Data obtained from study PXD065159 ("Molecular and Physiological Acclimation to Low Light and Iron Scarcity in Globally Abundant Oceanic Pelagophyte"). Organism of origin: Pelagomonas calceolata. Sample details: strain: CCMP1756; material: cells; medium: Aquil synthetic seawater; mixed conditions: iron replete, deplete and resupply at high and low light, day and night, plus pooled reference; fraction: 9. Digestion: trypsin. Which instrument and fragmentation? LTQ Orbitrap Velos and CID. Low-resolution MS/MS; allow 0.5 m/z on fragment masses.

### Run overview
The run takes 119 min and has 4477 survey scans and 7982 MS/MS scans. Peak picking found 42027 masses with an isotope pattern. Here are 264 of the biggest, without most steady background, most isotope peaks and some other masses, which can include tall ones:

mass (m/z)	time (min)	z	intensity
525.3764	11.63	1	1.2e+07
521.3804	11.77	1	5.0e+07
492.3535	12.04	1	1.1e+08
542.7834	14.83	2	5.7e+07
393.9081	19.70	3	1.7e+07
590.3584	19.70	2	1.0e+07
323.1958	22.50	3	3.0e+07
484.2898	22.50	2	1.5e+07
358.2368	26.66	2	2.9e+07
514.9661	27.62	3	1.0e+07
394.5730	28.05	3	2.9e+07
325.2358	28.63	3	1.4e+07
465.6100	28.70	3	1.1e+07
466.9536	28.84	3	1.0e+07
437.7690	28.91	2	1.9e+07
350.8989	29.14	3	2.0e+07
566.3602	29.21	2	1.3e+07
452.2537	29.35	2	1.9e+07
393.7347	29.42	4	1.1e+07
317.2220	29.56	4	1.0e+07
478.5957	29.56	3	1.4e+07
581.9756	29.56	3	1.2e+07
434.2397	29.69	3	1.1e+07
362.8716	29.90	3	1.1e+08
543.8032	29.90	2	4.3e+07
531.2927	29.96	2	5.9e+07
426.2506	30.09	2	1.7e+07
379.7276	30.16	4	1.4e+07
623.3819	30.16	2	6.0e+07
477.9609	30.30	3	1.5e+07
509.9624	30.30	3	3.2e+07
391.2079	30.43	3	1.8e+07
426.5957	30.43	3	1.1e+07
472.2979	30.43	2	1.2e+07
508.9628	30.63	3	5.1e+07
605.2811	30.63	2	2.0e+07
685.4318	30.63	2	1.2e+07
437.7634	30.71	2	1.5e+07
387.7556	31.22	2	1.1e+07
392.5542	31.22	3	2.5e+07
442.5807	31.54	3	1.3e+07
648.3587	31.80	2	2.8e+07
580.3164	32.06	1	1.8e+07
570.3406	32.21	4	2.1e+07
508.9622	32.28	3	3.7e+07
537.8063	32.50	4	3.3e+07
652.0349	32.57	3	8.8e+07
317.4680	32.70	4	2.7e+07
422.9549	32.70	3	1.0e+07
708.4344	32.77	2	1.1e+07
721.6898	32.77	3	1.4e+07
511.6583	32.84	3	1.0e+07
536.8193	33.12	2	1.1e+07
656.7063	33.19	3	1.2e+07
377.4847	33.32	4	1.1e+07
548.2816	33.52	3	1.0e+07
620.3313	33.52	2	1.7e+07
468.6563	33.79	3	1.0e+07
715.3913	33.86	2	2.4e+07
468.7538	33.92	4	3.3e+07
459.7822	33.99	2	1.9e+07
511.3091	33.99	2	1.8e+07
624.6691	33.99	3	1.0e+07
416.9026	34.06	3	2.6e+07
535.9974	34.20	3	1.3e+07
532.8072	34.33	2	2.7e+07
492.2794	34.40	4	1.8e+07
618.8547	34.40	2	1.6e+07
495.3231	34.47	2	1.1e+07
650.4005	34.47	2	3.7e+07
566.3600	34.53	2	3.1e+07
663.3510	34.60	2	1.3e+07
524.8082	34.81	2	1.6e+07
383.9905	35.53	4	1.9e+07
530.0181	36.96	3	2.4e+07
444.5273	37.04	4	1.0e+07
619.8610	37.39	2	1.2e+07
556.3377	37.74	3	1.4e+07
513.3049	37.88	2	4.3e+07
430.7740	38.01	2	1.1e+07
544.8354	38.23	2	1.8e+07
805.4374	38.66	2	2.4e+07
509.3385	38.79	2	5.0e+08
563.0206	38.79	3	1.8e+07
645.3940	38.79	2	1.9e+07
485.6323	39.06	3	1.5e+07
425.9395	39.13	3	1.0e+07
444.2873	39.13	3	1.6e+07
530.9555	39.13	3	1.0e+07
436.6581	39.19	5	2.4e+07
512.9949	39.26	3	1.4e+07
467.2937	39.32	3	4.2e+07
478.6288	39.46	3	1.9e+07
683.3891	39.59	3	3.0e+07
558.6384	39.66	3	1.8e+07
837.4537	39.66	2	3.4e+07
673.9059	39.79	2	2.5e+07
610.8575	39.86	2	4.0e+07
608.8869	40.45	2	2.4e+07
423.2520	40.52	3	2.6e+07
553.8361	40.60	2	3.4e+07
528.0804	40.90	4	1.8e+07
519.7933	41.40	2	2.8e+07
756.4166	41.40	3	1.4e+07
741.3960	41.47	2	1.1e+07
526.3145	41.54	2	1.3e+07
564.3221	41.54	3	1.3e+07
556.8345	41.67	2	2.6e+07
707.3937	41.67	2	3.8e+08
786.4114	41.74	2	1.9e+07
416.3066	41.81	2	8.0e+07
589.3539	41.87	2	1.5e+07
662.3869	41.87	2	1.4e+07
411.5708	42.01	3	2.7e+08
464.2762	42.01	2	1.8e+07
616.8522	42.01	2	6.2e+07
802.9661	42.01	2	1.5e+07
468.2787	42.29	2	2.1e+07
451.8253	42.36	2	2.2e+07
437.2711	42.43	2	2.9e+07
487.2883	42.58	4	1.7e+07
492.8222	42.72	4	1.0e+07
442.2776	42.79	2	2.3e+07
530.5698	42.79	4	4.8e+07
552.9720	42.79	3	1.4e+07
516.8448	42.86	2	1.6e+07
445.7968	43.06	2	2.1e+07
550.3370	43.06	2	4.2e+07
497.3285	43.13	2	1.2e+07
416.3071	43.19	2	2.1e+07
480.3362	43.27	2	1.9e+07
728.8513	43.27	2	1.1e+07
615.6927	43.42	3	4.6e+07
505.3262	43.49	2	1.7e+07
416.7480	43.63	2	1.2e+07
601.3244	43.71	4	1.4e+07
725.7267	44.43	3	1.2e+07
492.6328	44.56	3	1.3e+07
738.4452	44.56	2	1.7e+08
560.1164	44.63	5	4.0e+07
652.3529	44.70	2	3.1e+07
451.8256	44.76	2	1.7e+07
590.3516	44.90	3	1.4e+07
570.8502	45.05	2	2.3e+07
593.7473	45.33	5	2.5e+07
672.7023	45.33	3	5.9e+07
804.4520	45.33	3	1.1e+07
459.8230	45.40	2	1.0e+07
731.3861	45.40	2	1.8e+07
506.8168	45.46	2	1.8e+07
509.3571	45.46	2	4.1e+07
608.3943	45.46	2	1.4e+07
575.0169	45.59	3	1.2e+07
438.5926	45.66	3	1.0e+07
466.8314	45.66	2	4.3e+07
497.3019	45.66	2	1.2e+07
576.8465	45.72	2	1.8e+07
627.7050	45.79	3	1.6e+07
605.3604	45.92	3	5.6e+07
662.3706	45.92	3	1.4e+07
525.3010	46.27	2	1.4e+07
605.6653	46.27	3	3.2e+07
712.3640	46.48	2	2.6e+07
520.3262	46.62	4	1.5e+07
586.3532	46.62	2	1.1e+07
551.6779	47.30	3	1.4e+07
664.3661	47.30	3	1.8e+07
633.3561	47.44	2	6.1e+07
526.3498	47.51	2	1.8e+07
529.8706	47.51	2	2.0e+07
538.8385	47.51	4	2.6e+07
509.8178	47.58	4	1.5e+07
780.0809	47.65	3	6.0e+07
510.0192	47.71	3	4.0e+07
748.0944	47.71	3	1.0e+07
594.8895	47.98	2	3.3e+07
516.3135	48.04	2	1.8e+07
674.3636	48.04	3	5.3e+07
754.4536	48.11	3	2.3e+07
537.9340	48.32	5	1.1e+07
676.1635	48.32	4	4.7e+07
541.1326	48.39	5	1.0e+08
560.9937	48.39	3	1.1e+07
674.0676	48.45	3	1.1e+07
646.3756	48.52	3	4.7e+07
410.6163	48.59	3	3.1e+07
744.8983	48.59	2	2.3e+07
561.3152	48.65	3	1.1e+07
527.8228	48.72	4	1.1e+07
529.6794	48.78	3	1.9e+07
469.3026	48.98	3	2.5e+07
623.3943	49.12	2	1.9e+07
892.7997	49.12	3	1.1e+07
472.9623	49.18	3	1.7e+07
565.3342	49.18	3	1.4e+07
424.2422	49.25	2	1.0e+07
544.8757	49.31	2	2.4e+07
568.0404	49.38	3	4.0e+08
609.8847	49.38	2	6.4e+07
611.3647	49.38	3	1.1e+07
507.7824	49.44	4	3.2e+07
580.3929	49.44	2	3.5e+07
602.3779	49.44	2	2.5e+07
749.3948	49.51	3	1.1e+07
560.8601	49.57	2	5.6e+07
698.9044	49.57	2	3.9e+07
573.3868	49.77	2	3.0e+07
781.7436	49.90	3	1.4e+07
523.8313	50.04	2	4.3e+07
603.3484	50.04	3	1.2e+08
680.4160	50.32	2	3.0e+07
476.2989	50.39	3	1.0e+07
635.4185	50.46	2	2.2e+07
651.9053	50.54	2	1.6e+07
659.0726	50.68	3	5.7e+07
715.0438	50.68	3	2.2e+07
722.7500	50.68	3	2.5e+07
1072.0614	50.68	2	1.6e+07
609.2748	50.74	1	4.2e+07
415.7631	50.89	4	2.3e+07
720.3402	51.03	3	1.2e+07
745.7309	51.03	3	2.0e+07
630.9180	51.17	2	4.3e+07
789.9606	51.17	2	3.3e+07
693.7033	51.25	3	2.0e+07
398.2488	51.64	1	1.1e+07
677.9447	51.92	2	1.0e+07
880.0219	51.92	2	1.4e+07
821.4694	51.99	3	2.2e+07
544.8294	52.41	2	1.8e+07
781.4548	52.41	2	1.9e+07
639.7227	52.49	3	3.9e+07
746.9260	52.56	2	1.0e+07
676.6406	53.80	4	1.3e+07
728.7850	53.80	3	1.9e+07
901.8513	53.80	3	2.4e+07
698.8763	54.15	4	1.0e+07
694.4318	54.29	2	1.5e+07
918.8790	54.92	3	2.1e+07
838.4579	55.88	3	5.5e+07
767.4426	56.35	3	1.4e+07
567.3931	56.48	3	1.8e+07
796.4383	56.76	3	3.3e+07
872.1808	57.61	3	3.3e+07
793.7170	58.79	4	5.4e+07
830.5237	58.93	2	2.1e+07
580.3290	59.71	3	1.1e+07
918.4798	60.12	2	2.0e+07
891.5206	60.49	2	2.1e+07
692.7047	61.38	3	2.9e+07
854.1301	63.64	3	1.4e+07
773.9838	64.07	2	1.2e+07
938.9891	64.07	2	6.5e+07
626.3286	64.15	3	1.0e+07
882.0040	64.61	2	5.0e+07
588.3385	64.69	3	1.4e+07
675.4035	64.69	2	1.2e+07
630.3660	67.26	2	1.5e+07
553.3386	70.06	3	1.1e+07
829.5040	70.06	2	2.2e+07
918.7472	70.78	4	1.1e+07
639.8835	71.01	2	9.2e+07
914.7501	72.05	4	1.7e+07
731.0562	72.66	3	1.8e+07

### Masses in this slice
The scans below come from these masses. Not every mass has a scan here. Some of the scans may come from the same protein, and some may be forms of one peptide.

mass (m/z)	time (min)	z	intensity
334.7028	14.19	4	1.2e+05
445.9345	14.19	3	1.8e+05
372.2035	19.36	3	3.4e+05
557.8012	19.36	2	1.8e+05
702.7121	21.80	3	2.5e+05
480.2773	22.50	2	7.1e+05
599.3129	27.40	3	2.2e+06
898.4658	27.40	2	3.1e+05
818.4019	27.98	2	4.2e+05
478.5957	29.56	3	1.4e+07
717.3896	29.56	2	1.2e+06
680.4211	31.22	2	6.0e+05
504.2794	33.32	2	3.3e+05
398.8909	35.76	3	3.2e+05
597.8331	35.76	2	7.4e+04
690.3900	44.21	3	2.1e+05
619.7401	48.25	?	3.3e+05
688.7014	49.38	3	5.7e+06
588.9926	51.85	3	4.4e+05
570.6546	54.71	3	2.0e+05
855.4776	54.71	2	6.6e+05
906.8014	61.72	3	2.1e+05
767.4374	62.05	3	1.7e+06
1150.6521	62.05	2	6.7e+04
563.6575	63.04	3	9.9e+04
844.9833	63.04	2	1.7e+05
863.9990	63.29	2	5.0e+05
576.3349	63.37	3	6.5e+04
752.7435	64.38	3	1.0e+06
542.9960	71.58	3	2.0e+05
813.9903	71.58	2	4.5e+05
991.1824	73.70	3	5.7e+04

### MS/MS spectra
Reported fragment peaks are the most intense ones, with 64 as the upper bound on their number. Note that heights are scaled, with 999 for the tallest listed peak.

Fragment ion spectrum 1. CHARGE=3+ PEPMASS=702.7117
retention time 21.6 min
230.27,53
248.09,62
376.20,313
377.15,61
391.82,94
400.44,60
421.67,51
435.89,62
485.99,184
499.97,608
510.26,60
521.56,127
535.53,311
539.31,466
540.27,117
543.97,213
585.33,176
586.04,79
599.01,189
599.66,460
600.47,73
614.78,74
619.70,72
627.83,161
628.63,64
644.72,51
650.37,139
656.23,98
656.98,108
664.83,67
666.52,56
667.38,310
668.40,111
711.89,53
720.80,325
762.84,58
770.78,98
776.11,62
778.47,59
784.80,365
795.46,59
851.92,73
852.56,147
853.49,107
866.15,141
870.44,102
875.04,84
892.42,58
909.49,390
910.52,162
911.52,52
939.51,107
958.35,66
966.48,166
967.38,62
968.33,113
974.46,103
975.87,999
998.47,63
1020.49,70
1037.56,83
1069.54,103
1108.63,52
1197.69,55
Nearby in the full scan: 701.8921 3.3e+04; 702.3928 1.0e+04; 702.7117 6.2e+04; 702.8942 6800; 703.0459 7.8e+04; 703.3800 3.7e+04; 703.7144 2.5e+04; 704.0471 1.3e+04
ID: (tmt)-NRGGQGAQAQGGQQYK(tmt) (0.99)
Source protein: PABP (PECAL_4P09310, A0A8J2WZE2)
Peak annotations:
y1 +K(tmt): 376.20
y2 +Y: 539.31
y3 +Q: 667.38
y4 +Q: 795.46
y5 +G: 852.56
y6 +G: 909.49
y7 +Q: 1037.56
y8 +A: 1108.63
b6++: 400.44
b7 +A: 870.44
b7++: 435.89
b8 +Q: 998.47
b8++: 499.97
b9 +A: 1069.54
b9++: 535.53
b10 +Q: 1197.69
b10++: 599.66
b11++ +G: 627.83
b12++ +G: 656.23
b13++ +Q: 720.80
b14++ +Q: 784.80
b15++ +Y: 866.15
y3-NH3: 650.37
y4-NH3: 778.47
y6-NH3: 892.42
y7-NH3: 1020.49
y1 iso1: 377.15
y3 iso1: 668.40
y6 iso1: 910.52

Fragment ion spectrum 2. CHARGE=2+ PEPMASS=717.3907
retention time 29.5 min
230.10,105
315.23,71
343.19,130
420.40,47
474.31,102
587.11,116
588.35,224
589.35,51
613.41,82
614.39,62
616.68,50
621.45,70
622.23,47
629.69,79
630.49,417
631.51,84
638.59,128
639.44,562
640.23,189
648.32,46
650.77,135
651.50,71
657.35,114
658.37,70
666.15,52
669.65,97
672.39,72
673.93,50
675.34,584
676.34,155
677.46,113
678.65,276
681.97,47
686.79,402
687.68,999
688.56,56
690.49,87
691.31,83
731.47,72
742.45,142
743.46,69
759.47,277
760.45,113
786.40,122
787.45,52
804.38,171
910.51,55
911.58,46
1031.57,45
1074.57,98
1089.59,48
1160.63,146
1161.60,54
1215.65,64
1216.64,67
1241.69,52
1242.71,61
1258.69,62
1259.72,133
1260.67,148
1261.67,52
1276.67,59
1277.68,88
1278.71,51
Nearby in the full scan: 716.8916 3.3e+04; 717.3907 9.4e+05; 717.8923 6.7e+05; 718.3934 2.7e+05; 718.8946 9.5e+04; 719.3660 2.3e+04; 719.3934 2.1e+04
ID: (tmt)-IMREPASGTSR (0.99)
Source protein: PABP (PECAL_4P09310, A0A8J2WZE2)
Peak annotations:
y7: 675.34
y8 +E: 804.38
b1 +(tmt)-I: 343.19
b2 +M: 474.31
b3 +R: 630.49
b4 +E: 759.47
b9++: 587.11
b10 +S: 1259.72
y7-H2O: 657.35
y8-H2O: 786.40
y10-NH3: 1074.57
b3-NH3: 613.41
b4-NH3: 742.45
b6-NH3: 910.51
b10-H2O: 1241.69
b10-NH3: 1242.71
a1: 315.23
a4: 731.47
b3 iso1: 631.51
y7 iso1: 676.34
b4-NH3 iso1: 743.46
b4 iso1: 760.45

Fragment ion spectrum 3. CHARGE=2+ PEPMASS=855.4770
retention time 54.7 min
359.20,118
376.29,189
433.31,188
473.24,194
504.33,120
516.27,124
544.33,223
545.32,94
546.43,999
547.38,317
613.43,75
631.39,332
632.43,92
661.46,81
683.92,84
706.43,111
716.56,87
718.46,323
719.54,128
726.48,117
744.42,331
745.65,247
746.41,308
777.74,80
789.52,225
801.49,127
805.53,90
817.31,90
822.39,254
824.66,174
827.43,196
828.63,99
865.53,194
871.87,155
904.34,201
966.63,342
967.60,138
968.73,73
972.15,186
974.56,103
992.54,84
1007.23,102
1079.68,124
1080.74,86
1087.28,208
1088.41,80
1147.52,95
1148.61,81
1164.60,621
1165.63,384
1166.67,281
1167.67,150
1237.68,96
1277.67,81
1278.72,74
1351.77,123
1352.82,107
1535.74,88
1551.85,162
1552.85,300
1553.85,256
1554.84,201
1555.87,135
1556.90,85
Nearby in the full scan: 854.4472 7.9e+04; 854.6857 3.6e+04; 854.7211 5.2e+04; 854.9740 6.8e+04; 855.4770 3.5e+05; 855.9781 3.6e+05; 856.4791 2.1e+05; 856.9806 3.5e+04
ID: (tmt)-ENASLTFGDLGK(tmt) (0.99)
Source protein: HMG box domain-containing protein (PECAL_6P03880, A0A8J2T2D7)
Peak annotations:
y1 +K(tmt): 376.29
y2 +G: 433.31
y3 +L: 546.43
y4 +D: 661.46
y5 +G: 718.46
y6 +F: 865.53
y7 +T: 966.63
y8 +L: 1079.68
y9 +S: 1166.67
y10 +A: 1237.68
y11 +N: 1351.77
b1 +(tmt)-E: 359.20
b2 +N: 473.24
b3 +A: 544.33
b4 +S: 631.39
b5 +L: 744.42
b7 +TF: 992.54
b9 +GD: 1164.60
b10 +L: 1277.67
b4-H2O: 613.43
b5-H2O: 726.48
b6-H2O: 827.43
b7-H2O: 974.56
b9-NH3: 1147.52
a3: 516.27
b3 iso1: 545.32
y3 iso1: 547.38
b4 iso1: 632.43
y5 iso1: 719.54
y7 iso1: 967.60
y8 iso1: 1080.74
b9-NH3 iso1: 1148.61
b9 iso1: 1165.63
y9 iso1: 1167.67
b10 iso1: 1278.72
y11 iso1: 1352.82

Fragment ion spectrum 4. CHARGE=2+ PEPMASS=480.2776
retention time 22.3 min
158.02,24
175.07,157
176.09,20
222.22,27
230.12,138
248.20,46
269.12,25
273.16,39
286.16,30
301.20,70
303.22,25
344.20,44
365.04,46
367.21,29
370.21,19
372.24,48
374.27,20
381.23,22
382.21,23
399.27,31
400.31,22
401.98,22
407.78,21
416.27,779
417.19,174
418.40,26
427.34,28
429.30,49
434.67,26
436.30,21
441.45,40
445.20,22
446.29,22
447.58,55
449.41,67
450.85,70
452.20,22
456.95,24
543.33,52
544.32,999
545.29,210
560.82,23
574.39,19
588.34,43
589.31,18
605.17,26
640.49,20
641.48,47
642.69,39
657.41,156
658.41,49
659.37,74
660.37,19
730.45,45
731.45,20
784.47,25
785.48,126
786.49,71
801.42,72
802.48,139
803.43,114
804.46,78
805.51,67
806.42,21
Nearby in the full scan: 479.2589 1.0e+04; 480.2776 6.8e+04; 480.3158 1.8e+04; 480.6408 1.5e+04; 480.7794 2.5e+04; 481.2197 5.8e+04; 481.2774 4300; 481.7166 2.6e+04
ID: (tmt)-AAGDIQR (0.99)
Source protein: GAF domain-containing protein (PCAL00307_LOCUS21952, A0A7S4EE48)
Peak annotations:
y1 +R: 175.07
y2 +Q: 303.22
y3 +I: 416.27
y5 +GD: 588.34
y6 +A: 659.37
b1 +(tmt)-A: 301.20
b2 +A: 372.24
b3 +G: 429.30
b4 +D: 544.32
b5 +I: 657.41
b6 +Q: 785.48
y3-NH3: 399.27
a1: 273.16
a2: 344.20
y3 iso1: 417.19
b4 iso1: 545.29
y5 iso1: 589.31
b5 iso1: 658.41
y6 iso1: 660.37
b6 iso1: 786.49

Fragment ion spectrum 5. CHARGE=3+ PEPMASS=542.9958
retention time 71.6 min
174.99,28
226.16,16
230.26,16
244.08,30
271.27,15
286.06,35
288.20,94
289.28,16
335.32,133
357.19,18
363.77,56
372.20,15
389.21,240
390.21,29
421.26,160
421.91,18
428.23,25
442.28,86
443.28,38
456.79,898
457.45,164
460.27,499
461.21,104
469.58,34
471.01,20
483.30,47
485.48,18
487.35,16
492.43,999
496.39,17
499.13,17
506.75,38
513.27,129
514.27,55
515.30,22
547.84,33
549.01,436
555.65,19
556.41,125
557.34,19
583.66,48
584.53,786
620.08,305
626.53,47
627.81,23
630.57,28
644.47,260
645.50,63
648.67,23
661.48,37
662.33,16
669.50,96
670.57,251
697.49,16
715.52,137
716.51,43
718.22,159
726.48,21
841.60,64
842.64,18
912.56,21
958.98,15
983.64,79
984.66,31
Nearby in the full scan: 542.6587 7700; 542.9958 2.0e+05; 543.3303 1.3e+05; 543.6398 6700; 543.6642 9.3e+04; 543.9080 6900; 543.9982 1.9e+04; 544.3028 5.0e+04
ID: (tmt)-ALAALGDAALAATLR (0.99)
Source protein: TNase-like domain-containing protein (PECAL_3P26700, A0A8J2SHG7)
Peak annotations:
y2 +LR: 288.20
y3 +T: 389.21
y4 +A: 460.27
y6 +LA: 644.47
y7 +A: 715.52
b4: 556.41
b5 +L: 669.50
b5++: 335.32
b6 +G: 726.48
b7 +D: 841.60
b7++: 421.26
b8 +A: 912.56
b8++: 456.79
b9 +A: 983.64
b9++: 492.43
b10++ +L: 549.01
b11++ +A: 584.53
b12++ +A: 620.08
b13++ +T: 670.57
y5-H2O: 513.27
y6-H2O: 626.53
b9-H2O++: 483.30
b13-H2O++: 661.48
b14-H2O++: 718.22
y4-H2O or y9-H2O++: 442.28
y3 iso1: 390.21
y4 iso1: 461.21
y5-H2O iso1: 514.27
b4 iso1: 557.34
y6 iso1: 645.50
y7 iso1: 716.51
b7 iso1: 842.64
b9 iso1: 984.66

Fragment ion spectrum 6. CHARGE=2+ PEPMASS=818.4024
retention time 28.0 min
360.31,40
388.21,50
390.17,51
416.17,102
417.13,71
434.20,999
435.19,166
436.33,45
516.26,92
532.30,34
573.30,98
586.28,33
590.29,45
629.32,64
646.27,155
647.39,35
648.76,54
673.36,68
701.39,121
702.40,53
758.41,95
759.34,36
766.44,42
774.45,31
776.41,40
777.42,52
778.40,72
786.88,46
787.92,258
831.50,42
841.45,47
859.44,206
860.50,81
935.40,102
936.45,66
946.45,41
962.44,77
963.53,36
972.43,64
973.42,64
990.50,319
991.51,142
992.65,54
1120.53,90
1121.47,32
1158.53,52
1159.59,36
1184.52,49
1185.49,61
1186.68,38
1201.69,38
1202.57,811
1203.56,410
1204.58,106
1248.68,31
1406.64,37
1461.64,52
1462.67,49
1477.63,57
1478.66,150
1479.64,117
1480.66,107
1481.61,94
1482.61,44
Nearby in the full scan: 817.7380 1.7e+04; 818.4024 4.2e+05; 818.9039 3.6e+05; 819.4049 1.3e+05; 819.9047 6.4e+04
ID: (tmt)-GTQGQGTMPDGTTR (0.99)
Source protein: Vitamin K epoxide reductase domain-containing protein (PECAL_2P30200, A0A8J2SFQ7)
Peak annotations:
y4: 434.20
y6 +PD: 646.27
y7 +M: 777.42
y9 +GT: 935.40
y11 +GQ: 1120.53
y12 +Q: 1248.68
b2 +(tmt)-GT: 388.21
b3 +Q: 516.26
b4 +G: 573.30
b5 +Q: 701.39
b6 +G: 758.41
b7 +T: 859.44
b8 +M: 990.50
b10 +PD: 1202.57
b13 +GTT: 1461.64
y4-H2O: 416.17
y6-NH3: 629.32
b7-H2O: 841.45
b8-H2O: 972.43
b8-NH3: 973.42
b10-H2O: 1184.52
b10-NH3: 1185.49
a5: 673.36
a7: 831.50
a8: 962.44
y4 iso1: 435.19
y6 iso1: 647.39
b5 iso1: 702.40
b7 iso1: 860.50
y9 iso1: 936.45
b8 iso1: 991.51
y11 iso1: 1121.47
b10-NH3 iso1: 1186.68
b10 iso1: 1203.56
b13 iso1: 1462.67

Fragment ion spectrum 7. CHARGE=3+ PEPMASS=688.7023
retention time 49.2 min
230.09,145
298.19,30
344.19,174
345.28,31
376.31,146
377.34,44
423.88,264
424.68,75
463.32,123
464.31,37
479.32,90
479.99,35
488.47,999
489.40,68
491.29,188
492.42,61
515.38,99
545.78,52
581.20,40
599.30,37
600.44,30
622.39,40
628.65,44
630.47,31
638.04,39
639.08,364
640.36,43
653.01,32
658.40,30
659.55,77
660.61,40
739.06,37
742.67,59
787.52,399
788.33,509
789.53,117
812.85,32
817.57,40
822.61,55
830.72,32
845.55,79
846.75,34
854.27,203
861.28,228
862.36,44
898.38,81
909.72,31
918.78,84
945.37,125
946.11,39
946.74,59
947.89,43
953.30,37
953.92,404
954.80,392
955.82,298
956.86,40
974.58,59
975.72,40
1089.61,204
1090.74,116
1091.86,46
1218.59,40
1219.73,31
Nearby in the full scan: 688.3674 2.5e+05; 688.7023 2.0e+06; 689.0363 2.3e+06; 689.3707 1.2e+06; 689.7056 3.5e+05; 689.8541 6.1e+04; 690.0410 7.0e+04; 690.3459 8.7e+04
ID: (tmt)-NFPAEWDESNLRK(tmt) (0.99)
Source protein: PABP (PECAL_4P09310, A0A8J2WZE2)
Peak annotations:
y1 +K(tmt): 376.31
y5++: 423.88
y6++ +E: 488.47
y8++ +WD: 639.08
y10++ +AE: 739.06
y11++ +P: 787.52
y12++ +F: 861.28
b1 +(tmt)-N: 344.19
b2 +F: 491.29
b4 +PA: 659.55
b5 +E: 788.33
b6 +W: 974.58
b7 +D: 1089.61
b8 +E: 1218.59
y2-NH3: 515.38
a2: 463.32
y1 iso1: 377.34
b2 iso1: 492.42
b4 iso1: 660.61
b8 iso1: 1219.73

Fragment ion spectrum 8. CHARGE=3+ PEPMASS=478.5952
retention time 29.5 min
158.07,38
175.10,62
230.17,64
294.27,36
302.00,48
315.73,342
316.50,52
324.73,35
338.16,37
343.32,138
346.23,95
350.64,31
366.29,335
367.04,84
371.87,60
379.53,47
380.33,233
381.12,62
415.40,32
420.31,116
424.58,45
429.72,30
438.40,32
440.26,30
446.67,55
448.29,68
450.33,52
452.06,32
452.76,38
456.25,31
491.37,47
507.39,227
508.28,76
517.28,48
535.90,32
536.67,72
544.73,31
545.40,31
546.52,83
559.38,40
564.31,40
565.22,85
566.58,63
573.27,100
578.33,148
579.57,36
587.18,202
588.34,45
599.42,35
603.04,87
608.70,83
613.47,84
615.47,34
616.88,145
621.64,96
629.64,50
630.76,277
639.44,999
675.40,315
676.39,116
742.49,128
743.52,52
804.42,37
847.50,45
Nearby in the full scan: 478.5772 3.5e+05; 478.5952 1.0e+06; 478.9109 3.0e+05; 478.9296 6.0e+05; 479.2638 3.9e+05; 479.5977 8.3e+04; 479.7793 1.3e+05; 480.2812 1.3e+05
Same neutral mass as scan 2, in a different charge state and at about the same time. Shared peaks include scan 2's b1, b9++, y7 and y8.
ID: (tmt)-IMREPASGTSR (0.99)
Source protein: PABP (PECAL_4P09310, A0A8J2WZE2)
Peak annotations:
y1 +R: 175.10
y4 +GTS: 420.31
y5 +S: 507.39
y6 +A: 578.33
y7 +P: 675.40
y8 +E: 804.42
y10++ +MR: 546.52
b1 +(tmt)-I: 343.32
b3++ +MR: 315.73
b4++ +E: 380.33
b9++: 587.18
b10++ +S: 630.76
y3-NH3: 346.23
b3-NH3: 613.47
b4-NH3: 742.49
b10-H2O++: 621.64
y5 iso1: 508.28
y7 iso1: 676.39
b4-NH3 iso1: 743.52

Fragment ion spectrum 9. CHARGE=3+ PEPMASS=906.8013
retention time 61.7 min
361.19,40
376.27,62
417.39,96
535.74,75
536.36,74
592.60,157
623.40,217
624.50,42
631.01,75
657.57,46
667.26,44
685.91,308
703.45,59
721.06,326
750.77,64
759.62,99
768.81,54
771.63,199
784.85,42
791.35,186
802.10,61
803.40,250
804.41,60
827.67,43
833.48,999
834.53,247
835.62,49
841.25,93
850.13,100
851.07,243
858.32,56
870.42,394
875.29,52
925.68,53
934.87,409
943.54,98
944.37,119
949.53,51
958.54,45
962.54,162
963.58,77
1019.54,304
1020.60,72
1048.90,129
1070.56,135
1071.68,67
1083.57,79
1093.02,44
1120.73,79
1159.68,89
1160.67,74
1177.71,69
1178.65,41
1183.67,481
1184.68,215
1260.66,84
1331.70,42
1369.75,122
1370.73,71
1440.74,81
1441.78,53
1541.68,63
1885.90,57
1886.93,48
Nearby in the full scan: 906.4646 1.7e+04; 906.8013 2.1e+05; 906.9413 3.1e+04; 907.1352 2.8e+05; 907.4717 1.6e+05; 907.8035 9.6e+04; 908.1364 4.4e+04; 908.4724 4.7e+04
ID: (tmt)-MPESEPGLIWATGTGEPISC(cam)K(tmt) (0.99)
Source protein: Vitamin K epoxide reductase domain-containing protein (PECAL_2P30200, A0A8J2SFQ7)
Peak annotations:
y1 +K(tmt): 376.27
y2 +C(cam): 536.36
y3 +S: 623.40
y5 +PI: 833.48
y5++: 417.39
y6 +E: 962.54
y7 +G: 1019.54
y8 +T: 1120.73
y9 +G: 1177.71
y16++: 958.54
b1 +(tmt)-M: 361.19
b5: 803.40
b8 +PGL: 1070.56
b9 +I: 1183.67
b9++: 592.60
b10 +W: 1369.75
b11 +A: 1440.74
b11++: 721.06
b12 +T: 1541.68
b12++: 771.63
b16: 1885.90
b16++: 943.54
b18++ +PI: 1048.90
y9-H2O: 1159.68
y10-H2O: 1260.66
y10-H2O++: 631.01
y11-H2O: 1331.70
y12-H2O++: 759.62
y16-H2O++: 949.53
b15-H2O++: 870.42
b16-H2O++: 934.87
b13-H2O++ or b13-NH3++: 791.35
y3 iso1: 624.50
b5 iso1: 804.41
y5 iso1: 834.53
y6 iso1: 963.58
y7 iso1: 1020.60
b8 iso1: 1071.68
y9 iso1: 1178.65
b9 iso1: 1184.68
b10 iso1: 1370.73
b11 iso1: 1441.78
b16 iso1: 1886.93

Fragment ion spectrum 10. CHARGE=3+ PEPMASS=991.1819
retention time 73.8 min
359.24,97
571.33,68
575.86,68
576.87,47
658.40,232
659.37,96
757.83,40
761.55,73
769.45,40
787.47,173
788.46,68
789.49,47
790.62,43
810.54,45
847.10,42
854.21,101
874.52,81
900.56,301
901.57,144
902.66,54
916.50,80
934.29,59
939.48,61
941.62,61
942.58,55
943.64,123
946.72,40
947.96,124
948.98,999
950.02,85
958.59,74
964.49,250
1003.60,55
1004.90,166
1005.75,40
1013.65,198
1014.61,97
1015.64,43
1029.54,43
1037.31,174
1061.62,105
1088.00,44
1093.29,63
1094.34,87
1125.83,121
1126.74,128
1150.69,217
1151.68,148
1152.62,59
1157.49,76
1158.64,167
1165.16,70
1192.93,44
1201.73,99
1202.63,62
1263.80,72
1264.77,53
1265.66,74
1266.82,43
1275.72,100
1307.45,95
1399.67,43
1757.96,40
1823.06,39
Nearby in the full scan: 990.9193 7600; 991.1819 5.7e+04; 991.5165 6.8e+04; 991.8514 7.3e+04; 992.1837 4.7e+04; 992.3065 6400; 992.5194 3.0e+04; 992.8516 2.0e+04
ID: (tmt)-ITGM(ox)LLEM(ox)DNSELLHLLESPDALR (0.99)
Source protein: PABP (PECAL_4P09310, A0A8J2WZE2)
Peak annotations:
y3 +ALR: 359.24
y5 +PD: 571.33
y6 +S: 658.40
y7 +E: 787.47
y8 +L: 900.56
y9 +L: 1013.65
y11 +LH: 1263.80
y15++: 854.21
b5: 761.55
b6 +L: 874.52
b7 +E: 1003.60
b9 +M(ox)D: 1265.66
b17++: 1093.29
b21++: 1307.45
y7-H2O: 769.45
y10 or b8: 1150.69
y6 iso1: 659.37
y7 iso1: 788.46
y8 iso1: 901.57
y9 iso1: 1014.61
b9 iso1: 1266.82

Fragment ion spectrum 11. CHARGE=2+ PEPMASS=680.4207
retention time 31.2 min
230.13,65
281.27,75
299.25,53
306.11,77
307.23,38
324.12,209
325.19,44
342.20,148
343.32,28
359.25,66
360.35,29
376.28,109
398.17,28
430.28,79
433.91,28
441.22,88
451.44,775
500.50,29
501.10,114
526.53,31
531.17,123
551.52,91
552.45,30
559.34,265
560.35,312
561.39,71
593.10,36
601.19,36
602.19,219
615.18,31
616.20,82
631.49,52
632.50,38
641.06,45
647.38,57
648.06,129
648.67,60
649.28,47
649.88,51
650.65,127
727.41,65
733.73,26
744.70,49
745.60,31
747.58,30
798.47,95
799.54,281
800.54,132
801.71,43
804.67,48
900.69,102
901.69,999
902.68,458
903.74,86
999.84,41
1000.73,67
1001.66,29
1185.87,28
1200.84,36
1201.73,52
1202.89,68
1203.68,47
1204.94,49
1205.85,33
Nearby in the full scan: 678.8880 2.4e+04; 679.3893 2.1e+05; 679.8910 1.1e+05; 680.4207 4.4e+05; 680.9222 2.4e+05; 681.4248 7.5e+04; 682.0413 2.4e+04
ID: none found

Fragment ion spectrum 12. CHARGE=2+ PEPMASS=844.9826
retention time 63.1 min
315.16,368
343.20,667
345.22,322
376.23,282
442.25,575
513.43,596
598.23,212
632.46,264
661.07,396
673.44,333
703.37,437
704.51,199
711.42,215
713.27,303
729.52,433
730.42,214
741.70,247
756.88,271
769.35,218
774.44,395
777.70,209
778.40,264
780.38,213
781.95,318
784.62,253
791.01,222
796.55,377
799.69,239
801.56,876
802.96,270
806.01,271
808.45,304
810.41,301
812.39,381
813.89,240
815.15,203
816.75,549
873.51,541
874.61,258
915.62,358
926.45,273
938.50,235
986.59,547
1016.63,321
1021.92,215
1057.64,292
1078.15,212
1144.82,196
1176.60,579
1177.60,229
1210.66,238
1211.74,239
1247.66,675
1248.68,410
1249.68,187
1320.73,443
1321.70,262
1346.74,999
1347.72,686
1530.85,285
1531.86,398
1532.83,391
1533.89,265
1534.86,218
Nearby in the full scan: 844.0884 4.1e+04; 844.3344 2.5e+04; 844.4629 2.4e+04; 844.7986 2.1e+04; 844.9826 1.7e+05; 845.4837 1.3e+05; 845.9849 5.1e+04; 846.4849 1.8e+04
ID: (tmt)-IVAC(cam)TVLASAEGLR (0.99)
Source protein: GTP cyclohydrolase II (PECAL_6P18110, A0A8J2T0R7)
Peak annotations:
y3 +GLR: 345.22
y6 +SAE: 632.46
y7 +A: 703.37
y9 +VL: 915.62
y10 +T: 1016.63
y11 +C(cam): 1176.60
y12 +A: 1247.66
y13 +V: 1346.74
b1 +(tmt)-I: 343.20
b2 +V: 442.25
b3 +A: 513.43
b4 +C(cam): 673.44
b5 +T: 774.44
b6 +V: 873.51
b7 +L: 986.59
b8 +A: 1057.64
a1: 315.16
y7 iso1: 704.51
b6 iso1: 874.61
y11 iso1: 1177.60
y12 iso1: 1248.68
y13 iso1: 1347.72

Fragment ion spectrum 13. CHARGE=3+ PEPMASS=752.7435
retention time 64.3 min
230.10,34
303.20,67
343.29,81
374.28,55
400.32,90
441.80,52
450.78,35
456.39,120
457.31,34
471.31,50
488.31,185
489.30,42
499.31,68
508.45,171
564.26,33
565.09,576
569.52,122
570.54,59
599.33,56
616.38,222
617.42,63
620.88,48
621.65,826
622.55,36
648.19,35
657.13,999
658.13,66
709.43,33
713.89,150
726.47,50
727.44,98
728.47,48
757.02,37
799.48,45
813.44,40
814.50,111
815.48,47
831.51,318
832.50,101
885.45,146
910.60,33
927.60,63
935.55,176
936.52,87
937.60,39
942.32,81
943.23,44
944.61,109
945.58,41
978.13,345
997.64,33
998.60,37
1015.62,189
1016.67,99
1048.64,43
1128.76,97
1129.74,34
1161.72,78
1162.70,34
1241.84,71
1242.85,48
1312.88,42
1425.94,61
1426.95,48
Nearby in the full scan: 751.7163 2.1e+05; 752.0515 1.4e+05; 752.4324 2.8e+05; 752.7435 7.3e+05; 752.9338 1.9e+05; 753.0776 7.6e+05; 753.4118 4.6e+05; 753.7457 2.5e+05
ID: (tmt)-LQQEATDLLALSQQNAQR (0.99)
Source protein: Uncharacterized protein (PECAL_1P32580, A0A8J2SFM9)
Peak annotations:
y2 +QR: 303.20
y3 +A: 374.28
y4 +N: 488.31
y5 +Q: 616.38
y7 +SQ: 831.51
y8 +L: 944.61
y9++ +A: 508.45
y10++ +L: 565.09
b1 +(tmt)-L: 343.29
b5: 799.48
b5++: 400.32
b10: 1312.88
b10++: 657.13
b11 +L: 1425.94
b11++: 713.89
b12++ +S: 757.02
b15++ +QQN: 942.32
y6-H2O: 726.47
y6-NH3: 727.44
y7-H2O: 813.44
y7-NH3: 814.50
y8-NH3: 927.60
y11++ or b9++: 621.65
y9 or b7: 1015.62
y10 or b8: 1128.76
y4 iso1: 489.30
y5 iso1: 617.42
y7-NH3 iso1: 815.48
y7 iso1: 832.50
y8 iso1: 945.58
b11 iso1: 1426.95

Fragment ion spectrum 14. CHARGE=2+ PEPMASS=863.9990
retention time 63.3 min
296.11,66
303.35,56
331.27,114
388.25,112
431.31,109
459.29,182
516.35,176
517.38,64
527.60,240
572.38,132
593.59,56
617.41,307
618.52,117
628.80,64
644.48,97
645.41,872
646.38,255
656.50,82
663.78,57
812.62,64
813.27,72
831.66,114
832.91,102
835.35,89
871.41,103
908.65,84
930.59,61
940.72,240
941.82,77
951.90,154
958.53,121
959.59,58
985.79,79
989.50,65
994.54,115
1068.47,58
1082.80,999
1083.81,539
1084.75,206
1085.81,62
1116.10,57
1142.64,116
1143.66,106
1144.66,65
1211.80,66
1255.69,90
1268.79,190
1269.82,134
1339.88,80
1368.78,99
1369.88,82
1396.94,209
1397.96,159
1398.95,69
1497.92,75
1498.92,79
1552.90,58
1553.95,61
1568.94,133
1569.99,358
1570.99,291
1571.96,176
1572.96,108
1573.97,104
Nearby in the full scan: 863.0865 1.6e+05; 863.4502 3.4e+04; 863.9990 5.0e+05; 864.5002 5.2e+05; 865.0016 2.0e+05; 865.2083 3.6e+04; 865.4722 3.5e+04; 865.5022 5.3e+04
ID: (tmt)-TGAGEPESLALLLAR (0.99)
Source protein: TNase-like domain-containing protein (PECAL_3P26700, A0A8J2SHG7)
Peak annotations:
y6: 656.50
y9 +ESL: 985.79
y10 +P: 1082.80
y11 +E: 1211.80
y12 +G: 1268.79
y13 +A: 1339.88
y14 +G: 1396.94
b1 +(tmt)-T: 331.27
b2 +G: 388.25
b3 +A: 459.29
b4 +G: 516.35
b5 +E: 645.41
b7 +PE: 871.41
b8 +S: 958.53
b10 +LA: 1142.64
b11 +L: 1255.69
b12 +L: 1368.78
b14 +LA: 1552.90
a1: 303.35
a3: 431.31
a5: 617.41
a8: 930.59
b4 iso1: 517.38
b5 iso1: 646.38
b8 iso1: 959.59
y10 iso1: 1083.81
b10 iso1: 1143.66
y12 iso1: 1269.82
b12 iso1: 1369.88
y14 iso1: 1397.96
b14 iso1: 1553.95

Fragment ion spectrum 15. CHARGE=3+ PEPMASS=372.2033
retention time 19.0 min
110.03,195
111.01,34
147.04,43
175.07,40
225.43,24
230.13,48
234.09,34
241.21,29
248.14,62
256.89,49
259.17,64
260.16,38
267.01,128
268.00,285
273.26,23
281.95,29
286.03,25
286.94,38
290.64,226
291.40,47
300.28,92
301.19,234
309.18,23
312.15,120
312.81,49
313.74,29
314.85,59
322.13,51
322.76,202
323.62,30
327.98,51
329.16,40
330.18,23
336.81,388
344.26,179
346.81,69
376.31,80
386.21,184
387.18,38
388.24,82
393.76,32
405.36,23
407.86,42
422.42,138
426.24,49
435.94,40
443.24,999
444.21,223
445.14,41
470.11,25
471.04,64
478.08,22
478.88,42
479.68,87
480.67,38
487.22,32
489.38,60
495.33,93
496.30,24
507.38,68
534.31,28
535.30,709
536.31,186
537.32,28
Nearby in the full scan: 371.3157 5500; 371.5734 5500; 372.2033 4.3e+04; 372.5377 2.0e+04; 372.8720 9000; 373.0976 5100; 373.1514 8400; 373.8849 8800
ID: (tmt)-TGFHGGGPR (0.99)
Source protein: PABP (PECAL_4P09310, A0A8J2WZE2)
Peak annotations:
y1 +R: 175.07
y4 +GGP: 386.21
y5 +G: 443.24
y6++ +H: 290.64
b2 +(tmt)-TG: 388.24
b3 +F: 535.30
b4++ +H: 336.81
b7++ +GGG: 422.42
y3-NH3: 312.15
imm H: 110.03
y4 iso1: 387.18
y5 iso1: 444.21
b3 iso1: 536.31

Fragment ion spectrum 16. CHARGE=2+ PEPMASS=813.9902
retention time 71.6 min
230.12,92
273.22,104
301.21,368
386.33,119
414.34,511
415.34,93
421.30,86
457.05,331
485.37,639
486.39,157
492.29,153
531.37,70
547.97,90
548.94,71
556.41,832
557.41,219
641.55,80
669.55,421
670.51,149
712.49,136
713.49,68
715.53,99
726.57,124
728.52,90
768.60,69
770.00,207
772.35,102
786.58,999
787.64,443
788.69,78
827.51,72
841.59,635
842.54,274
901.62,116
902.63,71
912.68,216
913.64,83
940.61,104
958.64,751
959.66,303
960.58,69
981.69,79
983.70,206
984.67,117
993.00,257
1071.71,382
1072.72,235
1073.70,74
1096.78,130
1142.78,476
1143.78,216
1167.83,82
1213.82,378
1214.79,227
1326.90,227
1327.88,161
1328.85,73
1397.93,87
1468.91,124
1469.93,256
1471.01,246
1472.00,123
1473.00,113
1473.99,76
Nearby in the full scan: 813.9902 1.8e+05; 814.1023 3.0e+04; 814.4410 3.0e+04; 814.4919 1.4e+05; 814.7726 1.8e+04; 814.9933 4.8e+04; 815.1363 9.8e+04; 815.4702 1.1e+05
The same neutral mass as scan 5, at another charge and at about the same time. The peaks in common include that scan's b4, b5, b6, b7, b8, b9 and y7.
ID: (tmt)-ALAALGDAALAATLR (0.99)
Source protein: TNase-like domain-containing protein (PECAL_3P26700, A0A8J2SHG7)
Peak annotations:
y5: 531.37
y7 +AL: 715.53
y8 +A: 786.58
y9 +D: 901.62
y10 +G: 958.64
y11 +L: 1071.71
y12 +A: 1142.78
y13 +A: 1213.82
y14 +L: 1326.90
b1 +(tmt)-A: 301.21
b2 +L: 414.34
b3 +A: 485.37
b4 +A: 556.41
b5 +L: 669.55
b6 +G: 726.57
b7 +D: 841.59
b8 +A: 912.68
b9 +A: 983.70
b10 +L: 1096.78
b11 +A: 1167.83
y8-H2O: 768.60
y10-H2O: 940.61
a1: 273.22
a2: 386.33
a5: 641.55
b2 iso1: 415.34
b3 iso1: 486.39
b4 iso1: 557.41
b5 iso1: 670.51
y8 iso1: 787.64
b7 iso1: 842.54
y9 iso1: 902.63
b8 iso1: 913.64
y10 iso1: 959.66
b9 iso1: 984.67
y11 iso1: 1072.72
y12 iso1: 1143.78
y13 iso1: 1214.79
y14 iso1: 1327.88

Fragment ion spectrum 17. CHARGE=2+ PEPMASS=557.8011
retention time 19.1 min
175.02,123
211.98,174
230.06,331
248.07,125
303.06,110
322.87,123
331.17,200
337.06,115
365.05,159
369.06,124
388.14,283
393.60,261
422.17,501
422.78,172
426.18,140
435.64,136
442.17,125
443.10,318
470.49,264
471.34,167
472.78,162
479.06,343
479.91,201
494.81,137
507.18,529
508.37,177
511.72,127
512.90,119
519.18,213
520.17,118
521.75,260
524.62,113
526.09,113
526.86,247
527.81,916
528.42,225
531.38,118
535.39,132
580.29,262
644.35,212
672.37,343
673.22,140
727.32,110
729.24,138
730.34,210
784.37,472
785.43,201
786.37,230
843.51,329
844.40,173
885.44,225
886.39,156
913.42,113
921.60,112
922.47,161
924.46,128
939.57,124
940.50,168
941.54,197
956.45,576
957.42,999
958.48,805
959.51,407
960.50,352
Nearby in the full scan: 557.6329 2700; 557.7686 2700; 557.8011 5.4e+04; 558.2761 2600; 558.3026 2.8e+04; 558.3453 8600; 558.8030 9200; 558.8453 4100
Same neutral mass as scan 15, at another charge and at about the same time. Shared peaks include that scan's b2, b3, b7++, y1 and y5.
ID: (tmt)-TGFHGGGPR (0.99)
Source protein: PABP (PECAL_4P09310, A0A8J2WZE2)
Peak annotations:
y1 +R: 175.02
y5: 443.10
y6 +H: 580.29
y7 +F: 727.32
y8 +G: 784.37
b1 +(tmt)-T: 331.17
b2 +G: 388.14
b3 +F: 535.39
b4 +H: 672.37
b6 +GG: 786.37
b7 +G: 843.51
b7++: 422.17
b8 +P: 940.50
y5-NH3: 426.18
b8-H2O: 922.47
a3: 507.18
b4 iso1: 673.22
y8 iso1: 785.43
b7 iso1: 844.40

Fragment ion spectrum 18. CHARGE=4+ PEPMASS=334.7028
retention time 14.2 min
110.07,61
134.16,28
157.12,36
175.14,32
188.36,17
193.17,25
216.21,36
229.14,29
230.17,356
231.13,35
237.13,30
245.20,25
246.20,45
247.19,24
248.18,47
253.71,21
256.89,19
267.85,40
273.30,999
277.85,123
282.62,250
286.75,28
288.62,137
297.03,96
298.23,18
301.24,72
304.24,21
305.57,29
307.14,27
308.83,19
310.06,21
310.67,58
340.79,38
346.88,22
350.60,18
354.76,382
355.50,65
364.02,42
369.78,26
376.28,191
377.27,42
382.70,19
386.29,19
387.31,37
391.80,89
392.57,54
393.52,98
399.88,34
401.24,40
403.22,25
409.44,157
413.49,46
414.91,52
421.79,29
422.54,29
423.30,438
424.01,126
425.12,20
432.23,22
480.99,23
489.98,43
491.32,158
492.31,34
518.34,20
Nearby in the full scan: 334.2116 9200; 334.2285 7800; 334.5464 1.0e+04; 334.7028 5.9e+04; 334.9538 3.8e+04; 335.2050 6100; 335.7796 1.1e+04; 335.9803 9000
ID: (tmt)-APRPGHDK(tmt) (0.98)
Source protein: TNase-like domain-containing protein (PECAL_3P26700, A0A8J2SHG7)
Peak annotations:
y1 +K(tmt): 376.28
y2 +D: 491.32
y5++ +PGH: 391.80
b1 +(tmt)-A: 301.24
b3++ +PR: 277.85
b5++ +PG: 354.76
b6++ +H: 423.30
b6+++: 282.62
a1: 273.30
imm H: 110.07
y1 iso1: 377.27
y2 iso1: 492.31

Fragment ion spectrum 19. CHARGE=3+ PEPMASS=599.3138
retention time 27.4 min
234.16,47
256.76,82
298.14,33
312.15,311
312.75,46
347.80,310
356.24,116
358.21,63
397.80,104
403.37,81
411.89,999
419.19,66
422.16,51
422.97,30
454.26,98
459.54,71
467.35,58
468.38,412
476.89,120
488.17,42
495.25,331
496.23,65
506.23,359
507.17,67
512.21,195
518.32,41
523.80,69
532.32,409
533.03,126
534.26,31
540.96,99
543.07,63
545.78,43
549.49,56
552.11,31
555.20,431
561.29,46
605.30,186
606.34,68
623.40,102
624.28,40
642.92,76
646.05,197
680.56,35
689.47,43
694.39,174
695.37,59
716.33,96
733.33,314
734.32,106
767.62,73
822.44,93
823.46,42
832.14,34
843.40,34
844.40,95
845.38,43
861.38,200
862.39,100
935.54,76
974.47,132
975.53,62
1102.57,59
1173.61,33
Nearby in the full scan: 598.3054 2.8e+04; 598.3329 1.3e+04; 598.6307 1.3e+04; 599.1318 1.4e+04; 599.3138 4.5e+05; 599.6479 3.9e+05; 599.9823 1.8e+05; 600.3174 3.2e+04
ID: (tmt)-QHQAQLQQVSRED (0.99)
Source protein: PABP (PECAL_4P09310, A0A8J2WZE2)
Peak annotations:
y3 +RED: 419.19
y4 +S: 506.23
y5 +V: 605.30
y6 +Q: 733.33
y7 +Q: 861.38
y8 +L: 974.47
y9 +Q: 1102.57
b1 +(tmt)-Q: 358.21
b2 +H: 495.25
b3 +Q: 623.40
b3++: 312.15
b4 +A: 694.39
b4++: 347.80
b5 +Q: 822.44
b5++: 411.89
b6 +L: 935.54
b6++: 468.38
b7++ +Q: 532.32
b9++ +QV: 646.05
b10++ +S: 689.47
b11++ +R: 767.62
b11+++: 512.21
b12++ +E: 832.14
b12+++: 555.20
y4-H2O: 488.17
y6-NH3: 716.33
y7-H2O: 843.40
y7-NH3: 844.40
y7-H2O++: 422.16
a2: 467.35
b2 iso1: 496.23
y4 iso1: 507.17
b3 iso1: 624.28
b4 iso1: 695.37
y6 iso1: 734.32
b5 iso1: 823.46
y7-NH3 iso1: 845.38
y7 iso1: 862.39
y8 iso1: 975.53

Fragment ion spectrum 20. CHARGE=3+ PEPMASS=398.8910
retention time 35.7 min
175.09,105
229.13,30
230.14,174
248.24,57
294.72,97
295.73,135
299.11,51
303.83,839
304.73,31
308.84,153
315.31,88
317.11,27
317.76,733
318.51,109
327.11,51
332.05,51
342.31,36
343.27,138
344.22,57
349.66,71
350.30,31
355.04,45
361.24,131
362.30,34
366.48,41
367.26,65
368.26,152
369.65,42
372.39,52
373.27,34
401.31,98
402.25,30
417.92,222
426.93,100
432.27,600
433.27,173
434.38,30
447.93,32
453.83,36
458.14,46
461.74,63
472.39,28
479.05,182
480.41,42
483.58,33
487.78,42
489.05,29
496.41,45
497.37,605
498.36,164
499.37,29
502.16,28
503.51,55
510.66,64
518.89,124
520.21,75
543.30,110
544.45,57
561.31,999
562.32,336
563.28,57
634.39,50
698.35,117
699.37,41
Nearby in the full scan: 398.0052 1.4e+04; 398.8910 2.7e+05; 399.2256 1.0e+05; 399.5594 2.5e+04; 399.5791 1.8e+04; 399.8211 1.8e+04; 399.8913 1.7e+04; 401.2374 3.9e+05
ID: (tmt)-IGPHEAWR (0.99)
Source protein: GTP cyclohydrolase II (PECAL_6P18110, A0A8J2T0R7)
Peak annotations:
y1 +R: 175.09
y2 +W: 361.24
y3 +A: 432.27
y4 +E: 561.31
y5 +H: 698.35
y5++: 349.66
y7++ +GP: 426.93
b1 +(tmt)-I: 343.27
b3 +GP: 497.37
b4 +H: 634.39
b4++: 317.76
y4-H2O: 543.30
b4-H2O++: 308.84
a1: 315.31
b6++ or y7-H2O++: 417.92
y2 iso1: 362.30
y3 iso1: 433.27
b3 iso1: 498.36
y4 iso1: 562.32
y5 iso1: 699.37

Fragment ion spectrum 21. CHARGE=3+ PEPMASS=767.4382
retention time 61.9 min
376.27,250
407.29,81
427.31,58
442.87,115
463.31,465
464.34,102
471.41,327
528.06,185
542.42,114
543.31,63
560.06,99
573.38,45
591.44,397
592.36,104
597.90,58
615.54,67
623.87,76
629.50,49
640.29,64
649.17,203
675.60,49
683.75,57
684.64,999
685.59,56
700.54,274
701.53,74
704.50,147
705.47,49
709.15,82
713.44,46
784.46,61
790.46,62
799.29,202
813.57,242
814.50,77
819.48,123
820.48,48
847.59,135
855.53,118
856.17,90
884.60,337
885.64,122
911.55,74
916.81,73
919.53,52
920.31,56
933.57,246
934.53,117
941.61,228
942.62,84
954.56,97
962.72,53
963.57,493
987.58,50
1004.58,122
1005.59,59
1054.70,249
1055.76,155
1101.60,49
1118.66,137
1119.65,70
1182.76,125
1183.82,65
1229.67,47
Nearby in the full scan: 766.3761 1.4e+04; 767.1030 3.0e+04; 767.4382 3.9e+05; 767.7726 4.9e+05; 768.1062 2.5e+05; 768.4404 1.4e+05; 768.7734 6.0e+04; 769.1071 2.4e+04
ID: (tmt)-AGLASALAGLQNANDLQSK(tmt) (0.99)
Source protein: C-CAP/cofactor C-like domain-containing protein (PECAL_5P07310, A0A8J2SYG5)
Peak annotations:
y1 +K(tmt): 376.27
y2 +S: 463.31
y3 +Q: 591.44
y4 +L: 704.50
y5 +D: 819.48
y6 +N: 933.57
y7 +A: 1004.58
y8 +N: 1118.66
y8++: 560.06
y9++ +Q: 623.87
y11++ +GL: 709.15
b4: 542.42
b5 +S: 629.50
b6 +A: 700.54
b7 +L: 813.57
b7++: 407.29
b8 +A: 884.60
b8++: 442.87
b9 +G: 941.61
b10 +L: 1054.70
b10++: 528.06
b11 +Q: 1182.76
b12++ +N: 649.17
b13++ +A: 684.64
b15++ +ND: 799.29
b16++ +L: 855.53
b17++ +Q: 919.53
y3-H2O: 573.38
y7-NH3: 987.58
y8-NH3: 1101.60
y9-NH3: 1229.67
b13-H2O++: 675.60
b9++ or b3: 471.41
y2 iso1: 464.34
y3 iso1: 592.36
b6 iso1: 701.53
y4 iso1: 705.47
b7 iso1: 814.50
y5 iso1: 820.48
b8 iso1: 885.64
y6 iso1: 934.53
b9 iso1: 942.62
y7 iso1: 1005.59
b10 iso1: 1055.76
y8 iso1: 1119.65
b11 iso1: 1183.82

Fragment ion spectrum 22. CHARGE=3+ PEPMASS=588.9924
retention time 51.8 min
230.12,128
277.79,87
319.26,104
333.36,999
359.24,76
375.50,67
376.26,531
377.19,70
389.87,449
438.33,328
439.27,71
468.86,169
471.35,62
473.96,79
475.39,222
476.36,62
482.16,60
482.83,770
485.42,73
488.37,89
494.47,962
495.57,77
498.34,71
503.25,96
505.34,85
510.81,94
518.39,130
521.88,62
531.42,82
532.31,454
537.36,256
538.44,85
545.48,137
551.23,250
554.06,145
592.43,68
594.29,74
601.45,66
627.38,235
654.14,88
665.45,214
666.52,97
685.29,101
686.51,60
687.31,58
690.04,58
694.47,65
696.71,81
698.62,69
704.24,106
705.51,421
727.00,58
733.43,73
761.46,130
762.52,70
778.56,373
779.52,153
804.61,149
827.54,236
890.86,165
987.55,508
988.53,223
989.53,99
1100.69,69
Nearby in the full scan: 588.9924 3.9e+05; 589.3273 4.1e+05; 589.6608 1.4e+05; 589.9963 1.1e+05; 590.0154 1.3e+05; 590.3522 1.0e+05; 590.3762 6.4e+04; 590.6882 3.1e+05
ID: (tmt)-AHVQLPEC(cam)LEALR (0.99)
Source protein: GTP cyclohydrolase II (PECAL_6P18110, A0A8J2T0R7)
Peak annotations:
y3 +ALR: 359.24
y4 +E: 488.37
y5 +L: 601.45
y6 +C(cam): 761.46
y8 +PE: 987.55
y8++: 494.47
y9 +L: 1100.69
y9++: 551.23
b3 +(tmt)-AHV: 537.36
b4 +Q: 665.45
b4++: 333.36
b5 +L: 778.56
b5++: 389.87
b7++ +PE: 503.25
b10++ +C(cam)LE: 704.24
y4-NH3: 471.35
y8-H2O++: 485.42
b2 or b6++: 438.33
b3 iso1: 538.44
b4 iso1: 666.52
y6 iso1: 762.52
b5 iso1: 779.52
y8 iso1: 988.53

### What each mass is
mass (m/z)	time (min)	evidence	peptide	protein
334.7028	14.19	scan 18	(tmt)-APRPGHDK(tmt)	TNase-like domain-containing protein (A0A8J2SHG7)
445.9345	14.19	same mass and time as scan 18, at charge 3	(tmt)-APRPGHDK(tmt)	TNase-like domain-containing protein (A0A8J2SHG7)
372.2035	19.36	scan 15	(tmt)-TGFHGGGPR	PABP (A0A8J2WZE2)
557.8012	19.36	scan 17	(tmt)-TGFHGGGPR	PABP (A0A8J2WZE2)
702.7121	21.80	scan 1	(tmt)-NRGGQGAQAQGGQQYK(tmt)	PABP (A0A8J2WZE2)
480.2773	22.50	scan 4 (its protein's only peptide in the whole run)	(tmt)-AAGDIQR	GAF domain-containing protein (A0A7S4EE48) (rests on one peptide)
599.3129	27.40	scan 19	(tmt)-QHQAQLQQVSRED	PABP (A0A8J2WZE2)
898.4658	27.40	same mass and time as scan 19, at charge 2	(tmt)-QHQAQLQQVSRED	PABP (A0A8J2WZE2)
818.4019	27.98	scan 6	(tmt)-GTQGQGTMPDGTTR	Vitamin K epoxide reductase domain-containing protein (A0A8J2SFQ7)
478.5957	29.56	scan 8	(tmt)-IMREPASGTSR	PABP (A0A8J2WZE2)
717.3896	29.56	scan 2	(tmt)-IMREPASGTSR	PABP (A0A8J2WZE2)
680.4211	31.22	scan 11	unknown	-
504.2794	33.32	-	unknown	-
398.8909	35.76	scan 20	(tmt)-IGPHEAWR	GTP cyclohydrolase II (A0A8J2T0R7)
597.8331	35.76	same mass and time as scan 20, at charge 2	(tmt)-IGPHEAWR	GTP cyclohydrolase II (A0A8J2T0R7)
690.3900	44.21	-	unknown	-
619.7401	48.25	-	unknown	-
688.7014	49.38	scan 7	(tmt)-NFPAEWDESNLRK(tmt)	PABP (A0A8J2WZE2)
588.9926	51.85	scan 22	(tmt)-AHVQLPEC(cam)LEALR	GTP cyclohydrolase II (A0A8J2T0R7)
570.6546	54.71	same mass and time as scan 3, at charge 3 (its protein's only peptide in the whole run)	(tmt)-ENASLTFGDLGK(tmt)	HMG box domain-containing protein (A0A8J2T2D7) (rests on one peptide)
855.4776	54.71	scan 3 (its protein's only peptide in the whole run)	(tmt)-ENASLTFGDLGK(tmt)	HMG box domain-containing protein (A0A8J2T2D7) (rests on one peptide)
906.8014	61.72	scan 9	(tmt)-MPESEPGLIWATGTGEPISC(cam)K(tmt)	Vitamin K epoxide reductase domain-containing protein (A0A8J2SFQ7)
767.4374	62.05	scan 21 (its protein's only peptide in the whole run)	(tmt)-AGLASALAGLQNANDLQSK(tmt)	C-CAP/cofactor C-like domain-containing protein (A0A8J2SYG5) (rests on one peptide)
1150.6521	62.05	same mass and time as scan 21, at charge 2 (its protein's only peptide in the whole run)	(tmt)-AGLASALAGLQNANDLQSK(tmt)	C-CAP/cofactor C-like domain-containing protein (A0A8J2SYG5) (rests on one peptide)
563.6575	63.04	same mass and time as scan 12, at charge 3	(tmt)-IVAC(cam)TVLASAEGLR	GTP cyclohydrolase II (A0A8J2T0R7)
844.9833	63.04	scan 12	(tmt)-IVAC(cam)TVLASAEGLR	GTP cyclohydrolase II (A0A8J2T0R7)
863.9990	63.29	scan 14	(tmt)-TGAGEPESLALLLAR	TNase-like domain-containing protein (A0A8J2SHG7)
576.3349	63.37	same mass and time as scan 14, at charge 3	(tmt)-TGAGEPESLALLLAR	TNase-like domain-containing protein (A0A8J2SHG7)
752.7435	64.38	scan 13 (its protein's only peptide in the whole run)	(tmt)-LQQEATDLLALSQQNAQR	Uncharacterized protein (A0A8J2SFM9) (rests on one peptide)
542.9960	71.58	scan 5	(tmt)-ALAALGDAALAATLR	TNase-like domain-containing protein (A0A8J2SHG7)
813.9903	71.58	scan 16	(tmt)-ALAALGDAALAATLR	TNase-like domain-containing protein (A0A8J2SHG7)
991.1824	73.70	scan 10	(tmt)-ITGM(ox)LLEM(ox)DNSELLHLLESPDALR	PABP (A0A8J2WZE2)

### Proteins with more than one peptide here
- Scans 1, 2, 7, 8, 10, 15, 17 and 19: 6 peptides of PABP (PECAL_4P09310, A0A8J2WZE2). These scans cover residues 194-206, 394-404, 547-555, 581-596, 705-728 and 740-752 of its 752 residues.
- Scans 5, 14, 16 and 18: 3 peptides of TNase-like domain-containing protein (PECAL_3P26700, A0A8J2SHG7). These scans cover residues 91-105, 297-311 and 373-380 of its 942 residues.
- Scans 6 and 9: 2 peptides of Vitamin K epoxide reductase domain-containing protein (PECAL_2P30200, A0A8J2SFQ7). These scans cover residues 38-58 and 166-179 of its 777 residues.
- Scans 12, 20 and 22: 3 peptides of GTP cyclohydrolase II (PECAL_6P18110, A0A8J2T0R7). These scans cover residues 428-441, 641-648 and 686-698 of its 980 residues.